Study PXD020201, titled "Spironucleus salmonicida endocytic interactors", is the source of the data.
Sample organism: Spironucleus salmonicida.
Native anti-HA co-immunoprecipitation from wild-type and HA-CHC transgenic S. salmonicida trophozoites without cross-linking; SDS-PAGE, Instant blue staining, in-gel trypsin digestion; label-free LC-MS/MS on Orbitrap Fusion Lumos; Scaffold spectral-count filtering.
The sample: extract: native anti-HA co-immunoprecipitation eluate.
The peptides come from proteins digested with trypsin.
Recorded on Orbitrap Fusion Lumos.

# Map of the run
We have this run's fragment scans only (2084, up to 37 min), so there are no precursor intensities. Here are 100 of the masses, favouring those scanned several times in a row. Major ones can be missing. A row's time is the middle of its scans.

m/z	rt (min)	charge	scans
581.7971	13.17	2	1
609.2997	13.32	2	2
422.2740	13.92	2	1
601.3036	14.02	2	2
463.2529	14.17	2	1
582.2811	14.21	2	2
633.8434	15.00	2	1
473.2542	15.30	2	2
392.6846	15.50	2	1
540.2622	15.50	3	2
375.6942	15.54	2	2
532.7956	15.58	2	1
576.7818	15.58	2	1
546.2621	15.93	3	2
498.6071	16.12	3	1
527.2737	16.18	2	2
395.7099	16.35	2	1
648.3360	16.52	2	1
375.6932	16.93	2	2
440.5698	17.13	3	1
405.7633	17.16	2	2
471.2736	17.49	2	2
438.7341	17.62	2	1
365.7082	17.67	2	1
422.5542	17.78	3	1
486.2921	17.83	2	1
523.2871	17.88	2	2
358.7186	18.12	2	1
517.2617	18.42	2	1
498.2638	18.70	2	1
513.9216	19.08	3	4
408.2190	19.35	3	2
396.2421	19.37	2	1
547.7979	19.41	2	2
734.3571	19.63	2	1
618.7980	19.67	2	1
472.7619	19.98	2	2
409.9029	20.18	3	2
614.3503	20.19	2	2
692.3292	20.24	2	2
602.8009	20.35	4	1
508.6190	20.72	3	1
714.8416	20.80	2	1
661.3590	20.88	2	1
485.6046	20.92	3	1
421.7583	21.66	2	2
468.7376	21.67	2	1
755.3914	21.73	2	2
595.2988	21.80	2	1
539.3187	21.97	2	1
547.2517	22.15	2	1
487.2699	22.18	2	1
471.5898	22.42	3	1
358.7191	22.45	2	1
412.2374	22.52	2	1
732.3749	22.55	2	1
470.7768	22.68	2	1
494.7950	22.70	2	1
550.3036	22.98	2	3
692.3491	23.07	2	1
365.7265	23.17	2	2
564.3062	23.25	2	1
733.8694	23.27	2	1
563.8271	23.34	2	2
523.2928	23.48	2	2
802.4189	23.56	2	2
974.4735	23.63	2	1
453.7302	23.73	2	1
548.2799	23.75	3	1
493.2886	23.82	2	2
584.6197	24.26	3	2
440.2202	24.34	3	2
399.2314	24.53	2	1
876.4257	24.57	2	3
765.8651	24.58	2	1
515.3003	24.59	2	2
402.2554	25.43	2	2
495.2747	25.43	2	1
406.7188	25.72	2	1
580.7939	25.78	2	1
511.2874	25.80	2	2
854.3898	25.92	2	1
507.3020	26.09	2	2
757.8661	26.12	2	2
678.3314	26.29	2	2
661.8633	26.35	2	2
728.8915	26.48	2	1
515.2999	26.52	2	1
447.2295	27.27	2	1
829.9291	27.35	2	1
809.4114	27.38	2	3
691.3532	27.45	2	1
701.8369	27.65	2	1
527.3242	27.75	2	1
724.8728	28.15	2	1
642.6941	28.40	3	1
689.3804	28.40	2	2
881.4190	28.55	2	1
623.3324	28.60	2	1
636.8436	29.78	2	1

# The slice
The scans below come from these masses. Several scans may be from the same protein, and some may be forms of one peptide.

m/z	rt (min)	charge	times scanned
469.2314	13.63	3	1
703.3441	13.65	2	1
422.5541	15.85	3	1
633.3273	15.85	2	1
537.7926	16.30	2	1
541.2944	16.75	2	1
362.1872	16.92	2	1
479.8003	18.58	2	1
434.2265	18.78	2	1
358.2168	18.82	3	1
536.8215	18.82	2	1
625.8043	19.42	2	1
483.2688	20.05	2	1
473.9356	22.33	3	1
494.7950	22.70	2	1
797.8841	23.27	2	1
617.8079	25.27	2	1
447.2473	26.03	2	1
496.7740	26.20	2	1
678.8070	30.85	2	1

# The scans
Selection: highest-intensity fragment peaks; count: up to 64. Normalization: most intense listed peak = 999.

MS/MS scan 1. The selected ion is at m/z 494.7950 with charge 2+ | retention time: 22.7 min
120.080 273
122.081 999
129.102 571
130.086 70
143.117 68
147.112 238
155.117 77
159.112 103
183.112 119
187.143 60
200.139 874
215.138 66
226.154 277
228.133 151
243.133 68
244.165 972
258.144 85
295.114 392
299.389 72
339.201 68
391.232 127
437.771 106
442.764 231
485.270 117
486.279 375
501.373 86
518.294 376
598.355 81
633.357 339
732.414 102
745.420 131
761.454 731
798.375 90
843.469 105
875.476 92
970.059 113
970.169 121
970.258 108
Peak identities: 147.112 y1, 244.165 y2, 391.232 y3, 633.357 y5, 761.454 y6, 437.771 y7(2+), 228.133 b2, 485.270 b4, 598.355 b5, 745.420 b6, 129.102 y1-H2O, 130.086 y1-NH3, 226.154 y2-H2O, 339.201 b3-NH3, 200.139 a2, 486.279 prec-NH3(2+), 215.138 int(EI-CO), 243.133 int(EI), 258.144 int(KE), 518.294 int(KEIF), 120.080 imm. F
ID: NLKEIFPK
Est. probability: 99%

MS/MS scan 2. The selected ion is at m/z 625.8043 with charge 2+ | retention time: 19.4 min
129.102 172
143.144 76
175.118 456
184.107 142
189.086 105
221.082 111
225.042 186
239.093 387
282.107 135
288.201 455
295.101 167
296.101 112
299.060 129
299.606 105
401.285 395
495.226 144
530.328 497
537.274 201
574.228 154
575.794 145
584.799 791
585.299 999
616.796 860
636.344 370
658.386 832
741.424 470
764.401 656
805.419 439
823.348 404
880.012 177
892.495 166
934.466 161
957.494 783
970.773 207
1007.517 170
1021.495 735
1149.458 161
Peak identities: 175.118 y1, 288.201 y2, 401.285 y3, 530.328 y4, 658.386 y5, 805.419 y6, 934.466 y7, 1021.495 y8, 741.424 y6-CH4SO, 957.494 y8-CH4SO, 616.796 prec-H2O(2+)
ID: QTSEM[Oxidation]QELLR
Est. probability: 99%

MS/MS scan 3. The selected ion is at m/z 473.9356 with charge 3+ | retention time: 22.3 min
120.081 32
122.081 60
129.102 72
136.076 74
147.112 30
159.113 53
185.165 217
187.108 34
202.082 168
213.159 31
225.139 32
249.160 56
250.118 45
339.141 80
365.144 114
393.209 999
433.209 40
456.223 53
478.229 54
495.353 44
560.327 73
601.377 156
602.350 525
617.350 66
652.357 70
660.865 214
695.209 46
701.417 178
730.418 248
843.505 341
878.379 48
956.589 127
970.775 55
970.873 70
Peak identities: 601.377 y5, 730.418 y6, 843.505 y7, 956.589 y8, 560.327 y9(2+), 617.350 y10(2+), 660.865 y11(2+), 187.108 b2, 652.357 y11-NH3(2+), 159.113 a2, 365.144 int(SNY), 478.229 int(SNYI), 136.076 imm. Y
ID: VSNYIIEKQLGR
Est. probability: 99%

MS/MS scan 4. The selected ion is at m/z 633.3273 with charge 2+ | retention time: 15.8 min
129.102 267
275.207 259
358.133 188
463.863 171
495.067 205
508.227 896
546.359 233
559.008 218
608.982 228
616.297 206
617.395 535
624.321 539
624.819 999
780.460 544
Peak identities: 275.207 y2, 546.359 y5, 617.395 y6, 780.460 y7, 358.133 b3, 129.102 y1-H2O, 624.321 prec-H2O(2+)
ID: QDNQYASALKK
Est. probability: 99%

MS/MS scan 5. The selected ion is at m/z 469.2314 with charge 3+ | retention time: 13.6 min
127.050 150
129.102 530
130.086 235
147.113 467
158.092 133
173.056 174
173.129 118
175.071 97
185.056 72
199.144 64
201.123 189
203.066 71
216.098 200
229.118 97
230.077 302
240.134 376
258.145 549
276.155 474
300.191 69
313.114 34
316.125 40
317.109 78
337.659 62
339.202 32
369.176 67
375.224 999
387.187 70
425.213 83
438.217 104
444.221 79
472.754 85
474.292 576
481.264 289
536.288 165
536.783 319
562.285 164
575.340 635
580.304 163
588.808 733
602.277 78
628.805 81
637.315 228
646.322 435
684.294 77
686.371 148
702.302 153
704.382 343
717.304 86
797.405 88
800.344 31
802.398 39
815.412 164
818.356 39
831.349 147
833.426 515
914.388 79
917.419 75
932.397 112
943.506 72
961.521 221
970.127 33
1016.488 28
Peak identities: 147.113 y1, 276.155 y2, 375.224 y3, 474.292 y4, 575.340 y5, 704.382 y6, 833.426 y7, 961.521 y8, 481.264 y8(2+), 588.808 y10(2+), 646.322 y11(2+), 230.077 b3, 317.109 b4, 702.302 b7, 831.349 b8, 932.397 b9, 129.102 y1-H2O, 130.086 y1-NH3, 258.145 y2-H2O, 686.371 y6-H2O, 815.412 y7-H2O, 943.506 y8-H2O, 472.754 y8-NH3(2+), 536.288 y9-H2O(2+), 536.783 y9-NH3(2+), 637.315 y11-H2O(2+), 684.294 b7-H2O, 914.388 b9-H2O, 173.056 int(GD), 173.129 int(TV-CO), 175.071 int(DS-CO), 185.056 int(DS-H2O), 199.144 int(VV), 201.123 int(TV), 203.066 int(DS), 216.098 int(SQ), 229.118 int(VE), 300.191 int(TVV), 369.176 int(KEE-H2O), 387.187 int(KEE)
ID: GGDSQKEETVVEK
Est. probability: 99%

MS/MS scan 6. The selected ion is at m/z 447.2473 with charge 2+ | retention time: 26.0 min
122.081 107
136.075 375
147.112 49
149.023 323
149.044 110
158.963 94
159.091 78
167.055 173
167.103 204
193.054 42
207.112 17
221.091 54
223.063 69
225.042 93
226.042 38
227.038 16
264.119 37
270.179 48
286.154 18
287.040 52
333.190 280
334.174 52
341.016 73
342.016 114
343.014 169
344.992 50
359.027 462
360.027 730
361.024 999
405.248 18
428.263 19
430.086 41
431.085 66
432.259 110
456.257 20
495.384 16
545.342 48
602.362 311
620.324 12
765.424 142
Peak identities: 147.112 y1, 333.190 y2, 432.259 y3, 545.342 y4, 602.362 y5, 765.424 y6, 270.179 int(GIV), 334.174 int(YGI), 456.257 int(GIVW), 136.075 imm. Y, 159.091 imm. W
ID: GAYGIVWK
Est. probability: 99%

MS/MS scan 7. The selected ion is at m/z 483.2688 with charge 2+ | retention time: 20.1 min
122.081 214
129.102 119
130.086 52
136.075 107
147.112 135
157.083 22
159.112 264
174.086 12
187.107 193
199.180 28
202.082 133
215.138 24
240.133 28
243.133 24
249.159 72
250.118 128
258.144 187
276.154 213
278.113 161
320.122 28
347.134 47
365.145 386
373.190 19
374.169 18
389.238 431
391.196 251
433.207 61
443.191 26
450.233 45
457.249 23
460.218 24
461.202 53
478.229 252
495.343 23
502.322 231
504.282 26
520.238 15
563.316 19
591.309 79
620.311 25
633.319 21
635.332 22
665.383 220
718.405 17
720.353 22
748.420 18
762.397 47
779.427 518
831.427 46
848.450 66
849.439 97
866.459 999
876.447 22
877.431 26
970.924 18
Against scan 3, the neutral mass is about 454.26 Da lighter. Recurring here: that scan's b2. Shifted by that mass: that scan's y5 to 147.112 (y1 here), y6 to 276.154 (y2 here), y7 to 389.238 (y3 here), y8 to 502.322 (y4 here).
Peak identities: 147.112 y1, 276.154 y2, 389.238 y3, 502.322 y4, 665.383 y5, 779.427 y6, 866.459 y7, 187.107 b2, 129.102 y1-H2O, 130.086 y1-NH3, 258.144 y2-H2O, 762.397 y6-NH3, 848.450 y7-H2O, 849.439 y7-NH3, 159.112 a2, 174.086 int(SN-CO), 202.082 int(SN), 215.138 int(IE-CO), 243.133 int(IE), 250.118 int(NY-CO), 278.113 int(NY), 347.134 int(SNY-H2O), 365.145 int(SNY), 391.196 int(NYI), 478.229 int(SNYI), 504.282 int(NYII), 136.075 imm. Y
ID: VSNYIIEK
Est. probability: 99%

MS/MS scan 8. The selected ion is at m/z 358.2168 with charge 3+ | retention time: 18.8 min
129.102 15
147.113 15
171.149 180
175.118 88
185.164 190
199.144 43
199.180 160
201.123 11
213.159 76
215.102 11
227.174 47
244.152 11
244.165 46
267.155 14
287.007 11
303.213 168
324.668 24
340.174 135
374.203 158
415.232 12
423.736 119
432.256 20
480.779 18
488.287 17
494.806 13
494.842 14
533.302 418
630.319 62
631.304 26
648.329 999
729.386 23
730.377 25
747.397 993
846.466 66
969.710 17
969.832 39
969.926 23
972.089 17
Peak identities: 175.118 y1, 303.213 y2, 432.256 y3, 533.302 y4, 267.155 y4(2+), 648.329 y5, 324.668 y5(2+), 747.397 y6, 374.203 y6(2+), 846.466 y7, 423.736 y7(2+), 227.174 b2, 415.232 y3-NH3, 630.319 y5-H2O, 631.304 y5-NH3, 729.386 y6-H2O, 730.377 y6-NH3, 199.180 a2, 171.149 int(VV-CO), 185.164 int(LV-CO), 199.144 int(VV), 213.159 int(LV), 215.102 int(VD)
ID: ILVVDTEKR
Est. probability: 99%

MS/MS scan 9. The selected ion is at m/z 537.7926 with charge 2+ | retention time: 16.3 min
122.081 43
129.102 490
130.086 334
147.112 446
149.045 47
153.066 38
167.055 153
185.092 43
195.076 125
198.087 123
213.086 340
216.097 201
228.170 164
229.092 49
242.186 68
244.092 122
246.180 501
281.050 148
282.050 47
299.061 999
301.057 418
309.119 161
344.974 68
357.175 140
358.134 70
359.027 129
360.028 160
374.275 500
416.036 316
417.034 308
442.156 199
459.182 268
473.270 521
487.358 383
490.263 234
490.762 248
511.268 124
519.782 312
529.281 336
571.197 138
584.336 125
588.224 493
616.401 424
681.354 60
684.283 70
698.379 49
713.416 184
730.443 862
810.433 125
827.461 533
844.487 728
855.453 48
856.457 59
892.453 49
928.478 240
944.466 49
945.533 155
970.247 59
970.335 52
Peak identities: 147.112 y1, 246.180 y2, 374.275 y3, 487.358 y4, 616.401 y5, 730.443 y6, 844.487 y7, 945.533 y8, 473.270 y8(2+), 459.182 b4, 588.224 b5, 928.478 b8, 129.102 y1-H2O, 130.086 y1-NH3, 228.170 y2-H2O, 713.416 y6-NH3, 827.461 y7-NH3, 213.086 b2-H2O, 442.156 b4-NH3, 571.197 b5-NH3, 684.283 b6-NH3, 529.281 prec-NH3(2+), 198.087 int(TN-H2O), 216.097 int(TN), 229.092 int(NN), 242.186 int(IK), 244.092 int(NE), 357.175 int(NEI), 358.134 int(NNE)
ID: [Acetyl]-STNNEIKVK
Est. probability: 99%

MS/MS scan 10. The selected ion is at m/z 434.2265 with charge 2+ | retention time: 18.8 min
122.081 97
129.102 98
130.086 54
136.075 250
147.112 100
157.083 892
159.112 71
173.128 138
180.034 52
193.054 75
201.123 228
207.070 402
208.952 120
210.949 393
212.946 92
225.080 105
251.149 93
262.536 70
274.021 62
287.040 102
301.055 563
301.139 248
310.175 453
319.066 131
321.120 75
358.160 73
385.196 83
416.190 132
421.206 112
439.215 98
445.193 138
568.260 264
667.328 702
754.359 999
Peak identities: 147.112 y1, 310.175 y2, 439.215 y3, 568.260 y4, 667.328 y5, 754.359 y6, 201.123 b2, 129.102 y1-H2O, 130.086 y1-NH3, 421.206 y3-H2O, 173.128 a2, 358.160 int(VEE), 445.193 int(SVEE), 136.075 imm. Y
ID: LSVEEYK
Est. probability: 98%

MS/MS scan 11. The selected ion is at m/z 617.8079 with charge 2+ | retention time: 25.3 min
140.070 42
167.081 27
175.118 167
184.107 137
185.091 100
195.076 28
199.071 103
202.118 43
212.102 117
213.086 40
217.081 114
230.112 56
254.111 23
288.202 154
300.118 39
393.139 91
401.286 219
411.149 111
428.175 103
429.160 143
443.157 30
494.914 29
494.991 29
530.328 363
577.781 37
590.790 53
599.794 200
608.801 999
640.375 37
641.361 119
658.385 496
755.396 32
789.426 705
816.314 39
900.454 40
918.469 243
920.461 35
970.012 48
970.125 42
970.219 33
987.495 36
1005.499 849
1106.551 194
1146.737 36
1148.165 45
Against scan 2, the neutral mass is about 15.99 Da lighter. The peaks in common include scan 2's y1, y2, y3, y4 and y5. Moved by the same mass: scan 2's y6 to 789.426, y7 to 918.469, y8 to 1005.499.
Peak identities: 175.118 y1, 288.202 y2, 401.286 y3, 530.328 y4, 658.385 y5, 789.426 y6, 918.469 y7, 1005.499 y8, 1106.551 y9, 230.112 b2, 640.375 y5-H2O, 641.361 y5-NH3, 900.454 y7-H2O, 987.495 y8-H2O, 212.102 b2-H2O, 213.086 b2-NH3, 300.118 b3-NH3, 428.175 b4-H2O, 429.160 b4-NH3, 816.314 b7-H2O, 202.118 a2, 608.801 prec-H2O(2+), 199.071 int(SE-H2O), 217.081 int(SE)
ID: QTSEMQELLR
Est. probability: 99%

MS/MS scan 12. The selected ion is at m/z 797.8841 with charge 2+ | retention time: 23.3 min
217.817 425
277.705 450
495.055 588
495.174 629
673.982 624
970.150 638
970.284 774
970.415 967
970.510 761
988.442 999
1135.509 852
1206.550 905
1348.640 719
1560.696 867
Peak identities: 988.442 y8, 1135.509 y9, 1206.550 y10, 970.415 y8-H2O
ID: IFQAFQNEQDAQR
Est. probability: 90%

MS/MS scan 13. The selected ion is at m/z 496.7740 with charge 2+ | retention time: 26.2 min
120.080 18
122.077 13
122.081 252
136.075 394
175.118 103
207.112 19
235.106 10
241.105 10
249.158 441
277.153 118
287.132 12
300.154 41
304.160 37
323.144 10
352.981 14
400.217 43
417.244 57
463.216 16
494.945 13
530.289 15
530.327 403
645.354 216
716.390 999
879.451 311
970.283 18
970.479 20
Peak identities: 175.118 y1, 304.160 y2, 417.244 y3, 530.327 y4, 645.354 y5, 716.390 y6, 879.451 y7, 277.153 b2, 463.216 b4, 287.132 y2-NH3, 400.217 y3-NH3, 249.158 a2, 207.112 int(YA-CO), 235.106 int(YA), 300.154 int(ADI), 136.075 imm. Y
ID: LYADILER
Est. probability: 99%

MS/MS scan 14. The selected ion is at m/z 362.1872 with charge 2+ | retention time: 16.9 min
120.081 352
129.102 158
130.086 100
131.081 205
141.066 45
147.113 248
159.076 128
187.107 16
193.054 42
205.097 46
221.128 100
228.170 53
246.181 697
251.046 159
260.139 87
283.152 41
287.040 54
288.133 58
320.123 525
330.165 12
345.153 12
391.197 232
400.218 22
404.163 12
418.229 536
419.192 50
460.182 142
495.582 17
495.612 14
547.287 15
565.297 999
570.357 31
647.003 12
Peak identities: 147.113 y1, 246.181 y2, 418.229 y4, 565.297 y5, 283.152 y5(2+), 159.076 b2, 129.102 y1-H2O, 130.086 y1-NH3, 228.170 y2-H2O, 400.218 y4-H2O, 547.287 y5-H2O, 141.066 b2-H2O, 288.133 b3-H2O, 345.153 b4-H2O, 460.182 b5-H2O, 131.081 a2, 205.097 int(FG), 320.123 int(FGD), 419.192 int(FGDV), 120.081 imm. F
ID: GTFGDVK
Est. probability: 65%
Next best: another sequence or form 35%

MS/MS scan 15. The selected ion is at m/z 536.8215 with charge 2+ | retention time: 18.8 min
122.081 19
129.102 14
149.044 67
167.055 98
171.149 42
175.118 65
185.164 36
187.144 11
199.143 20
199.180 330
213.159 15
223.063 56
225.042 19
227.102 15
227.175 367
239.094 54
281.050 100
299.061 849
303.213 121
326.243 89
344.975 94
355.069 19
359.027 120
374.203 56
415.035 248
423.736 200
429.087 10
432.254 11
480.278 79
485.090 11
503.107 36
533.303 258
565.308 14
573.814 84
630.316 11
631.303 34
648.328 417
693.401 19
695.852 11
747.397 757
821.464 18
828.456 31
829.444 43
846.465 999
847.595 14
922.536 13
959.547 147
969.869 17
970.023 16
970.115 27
Same neutral mass as scan 8, in a different charge state and at about the same time. The peaks in common include scan 8's y2, y3, y4, y5, y6, y6(2+), y7 and y7(2+).
Peak identities: 175.118 y1, 303.213 y2, 432.254 y3, 533.303 y4, 648.328 y5, 747.397 y6, 374.203 y6(2+), 846.465 y7, 423.736 y7(2+), 959.547 y8, 480.278 y8(2+), 227.175 b2, 326.243 b3, 630.316 y5-H2O, 631.303 y5-NH3, 828.456 y7-H2O, 829.444 y7-NH3, 199.180 a2, 171.149 int(VV-CO), 185.164 int(LV-CO), 199.143 int(VV), 213.159 int(LV)
ID: ILVVDTEKR
Est. probability: 99%

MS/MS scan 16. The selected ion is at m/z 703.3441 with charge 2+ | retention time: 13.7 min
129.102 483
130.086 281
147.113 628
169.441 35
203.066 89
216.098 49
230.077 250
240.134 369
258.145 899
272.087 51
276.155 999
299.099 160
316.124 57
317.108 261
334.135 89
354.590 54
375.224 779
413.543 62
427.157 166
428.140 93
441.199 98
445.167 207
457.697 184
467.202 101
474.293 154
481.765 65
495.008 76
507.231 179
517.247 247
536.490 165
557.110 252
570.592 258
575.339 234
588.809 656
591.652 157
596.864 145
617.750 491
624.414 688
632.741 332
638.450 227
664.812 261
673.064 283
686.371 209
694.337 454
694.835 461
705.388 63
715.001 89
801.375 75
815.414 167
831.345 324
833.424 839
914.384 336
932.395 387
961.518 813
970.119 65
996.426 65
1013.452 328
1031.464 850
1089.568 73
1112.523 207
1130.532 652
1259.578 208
The same neutral mass as scan 5, at another charge and at about the same time. Shared peaks include scan 5's y1, y2, y3, y4, y5, y7, y8 and y10(2+).
Peak identities: 147.113 y1, 276.155 y2, 375.224 y3, 474.293 y4, 575.339 y5, 833.424 y7, 961.518 y8, 588.809 y10(2+), 230.077 b3, 317.108 b4, 445.167 b5, 831.345 b8, 932.395 b9, 1031.464 b10, 1130.532 b11, 1259.578 b12, 129.102 y1-H2O, 130.086 y1-NH3, 258.145 y2-H2O, 686.371 y6-H2O, 815.414 y7-H2O, 299.099 b4-H2O, 427.157 b5-H2O, 428.140 b5-NH3, 914.384 b9-H2O, 457.697 b9-H2O(2+), 1013.452 b10-H2O, 507.231 b10-H2O(2+), 1112.523 b11-H2O, 694.337 prec-H2O(2+), 694.835 prec-NH3(2+), 203.066 int(DS), 216.098 int(SQ)
ID: GGDSQKEETVVEK
Est. probability: 99%

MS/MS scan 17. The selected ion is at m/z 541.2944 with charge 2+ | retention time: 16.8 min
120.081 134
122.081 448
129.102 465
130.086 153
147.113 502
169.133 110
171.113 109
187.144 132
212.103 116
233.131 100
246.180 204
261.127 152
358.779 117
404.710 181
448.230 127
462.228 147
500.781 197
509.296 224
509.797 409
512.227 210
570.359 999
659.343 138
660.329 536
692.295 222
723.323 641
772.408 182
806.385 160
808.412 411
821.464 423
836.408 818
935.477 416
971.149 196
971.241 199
Peak identities: 147.113 y1, 246.180 y2, 570.359 y5, 821.464 y7, 261.127 b2, 512.227 b4, 723.323 b6, 836.408 b7, 935.477 b8, 129.102 y1-H2O, 130.086 y1-NH3, 448.230 b4-CH4SO, 772.408 b7-CH4SO, 233.131 a2, 808.412 a7, 509.296 prec-CH4SO(2+), 212.103 int(PN)
ID: M[Oxidation]LNHPNIVK
Est. probability: 99%

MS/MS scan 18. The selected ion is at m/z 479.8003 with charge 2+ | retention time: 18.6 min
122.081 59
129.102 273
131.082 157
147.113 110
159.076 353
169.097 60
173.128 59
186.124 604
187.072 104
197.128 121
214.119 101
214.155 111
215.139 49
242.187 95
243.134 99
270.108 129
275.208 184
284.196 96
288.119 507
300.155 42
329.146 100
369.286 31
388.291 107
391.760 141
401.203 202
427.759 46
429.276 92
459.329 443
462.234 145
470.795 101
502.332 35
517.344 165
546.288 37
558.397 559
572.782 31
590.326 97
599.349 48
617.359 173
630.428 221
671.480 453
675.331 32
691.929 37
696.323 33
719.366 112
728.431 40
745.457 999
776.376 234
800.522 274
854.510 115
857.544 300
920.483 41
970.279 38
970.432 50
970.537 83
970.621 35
Peak identities: 147.113 y1, 275.208 y2, 388.291 y3, 459.329 y4, 558.397 y5, 671.480 y6, 800.522 y7, 857.544 y8, 429.276 y8(2+), 159.076 b2, 288.119 b3, 401.203 b4, 129.102 y1-H2O, 391.760 y7-H2O(2+), 270.108 b3-H2O, 131.082 a2, 470.795 prec-H2O(2+), 187.072 int(GE), 215.139 int(EL-CO), 242.187 int(LK), 243.134 int(EL), 284.196 int(LVA), 300.155 int(GEL)
ID: TGELVALKK
Est. probability: 99%

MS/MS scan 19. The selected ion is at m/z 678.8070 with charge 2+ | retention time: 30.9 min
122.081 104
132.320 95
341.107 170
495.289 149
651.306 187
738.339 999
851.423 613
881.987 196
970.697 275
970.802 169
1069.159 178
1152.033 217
Peak identities: 651.306 y5, 738.339 y6, 851.423 y7, 341.107 b3-H2O
ID: ENDFLSAFEER
Est. probability: 90%

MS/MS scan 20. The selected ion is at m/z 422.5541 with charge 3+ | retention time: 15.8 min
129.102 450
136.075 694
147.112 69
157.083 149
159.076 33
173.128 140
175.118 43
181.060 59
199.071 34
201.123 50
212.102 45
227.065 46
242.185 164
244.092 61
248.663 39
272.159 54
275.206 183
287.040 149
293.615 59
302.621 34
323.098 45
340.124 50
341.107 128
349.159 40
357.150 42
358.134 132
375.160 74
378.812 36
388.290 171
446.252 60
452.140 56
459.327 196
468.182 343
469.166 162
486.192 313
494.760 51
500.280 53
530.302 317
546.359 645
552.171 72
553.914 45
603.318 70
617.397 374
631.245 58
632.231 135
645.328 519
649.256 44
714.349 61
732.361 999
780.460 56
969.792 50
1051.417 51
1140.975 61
The same neutral mass as scan 4, in a different charge state and at about the same time. The peaks in common include that scan's b3, y2, y5, y6 and y7.
Peak identities: 147.112 y1, 275.206 y2, 388.290 y3, 459.327 y4, 546.359 y5, 617.397 y6, 780.460 y7, 244.092 b2, 358.134 b3, 486.192 b4, 649.256 b5, 129.102 y1-H2O, 446.252 y8-NH3(2+), 227.065 b2-NH3, 340.124 b3-H2O, 341.107 b3-NH3, 468.182 b4-H2O, 469.166 b4-NH3, 631.245 b5-H2O, 632.231 b5-NH3, 159.076 int(AS), 242.185 int(LK), 272.159 int(SAL), 136.075 imm. Y
ID: QDNQYASALKK
Est. probability: 99%

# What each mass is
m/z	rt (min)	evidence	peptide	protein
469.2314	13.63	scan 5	GGDSQKEETVVEK	non-specific serine/threonine protein kinase (V6LR92)
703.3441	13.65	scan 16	GGDSQKEETVVEK	non-specific serine/threonine protein kinase (V6LR92)
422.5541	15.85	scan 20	QDNQYASALKK	Ubiquitin carboxyl-terminal hydrolase family protein (V6LHG1)
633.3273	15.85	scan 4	QDNQYASALKK	Ubiquitin carboxyl-terminal hydrolase family protein (V6LHG1)
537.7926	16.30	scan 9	[Acetyl]-STNNEIKVK	non-specific serine/threonine protein kinase (V6LR92)
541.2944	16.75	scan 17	M[Oxidation]LNHPNIVK	non-specific serine/threonine protein kinase (V6LR92)
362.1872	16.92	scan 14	GTFGDVK (uncertain)	non-specific serine/threonine protein kinase (V6LR92), if the peptide is right
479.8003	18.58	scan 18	TGELVALKK	Mitogen-activated protein kinase (V6LV44)
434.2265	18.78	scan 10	LSVEEYK	Mitogen-activated protein kinase (V6LV44)
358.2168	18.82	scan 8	ILVVDTEKR	non-specific serine/threonine protein kinase (V6LR92)
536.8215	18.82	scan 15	ILVVDTEKR	non-specific serine/threonine protein kinase (V6LR92)
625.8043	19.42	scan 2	QTSEM[Oxidation]QELLR	Ubiquitin carboxyl-terminal hydrolase family protein (V6LHG1)
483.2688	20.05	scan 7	VSNYIIEK	non-specific serine/threonine protein kinase (V6LR92)
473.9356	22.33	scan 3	VSNYIIEKQLGR	non-specific serine/threonine protein kinase (V6LR92)
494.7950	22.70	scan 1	NLKEIFPK	Mitogen-activated protein kinase (V6LV44)
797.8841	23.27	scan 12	IFQAFQNEQDAQR	Mitogen-activated protein kinase (V6LV44)
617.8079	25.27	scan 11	QTSEMQELLR	Ubiquitin carboxyl-terminal hydrolase family protein (V6LHG1)
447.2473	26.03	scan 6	GAYGIVWK	Mitogen-activated protein kinase (V6LV44)
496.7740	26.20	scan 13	LYADILER	Mitogen-activated protein kinase (V6LV44)
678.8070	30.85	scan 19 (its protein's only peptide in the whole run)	ENDFLSAFEER	Cilia- and flagella-associated protein 263 (V6LW59) (rests on one peptide)

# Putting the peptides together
- Scans 1, 6, 10, 12, 13 and 18: 6 peptides of Mitogen-activated protein kinase (SS50377_11117, V6LV44). These scans cover residues 24-31, 37-58, 265-272, 329-335 and 338-345 of its 355 residues.
- Scans 2, 4, 11 and 20: 2 peptides of Ubiquitin carboxyl-terminal hydrolase family protein (SS50377_16782, V6LHG1). These scans cover residues 34-44 and 122-131 of its 339 residues.
- Scans 3, 5, 7, 8, 9, 15, 16 and 17: 6 peptides of non-specific serine/threonine protein kinase (SS50377_12673, V6LR92). These scans cover residues 2-10, 12-23, 69-77, 248-256 and 386-398 of its 398 residues. Scan 14 may belong here too.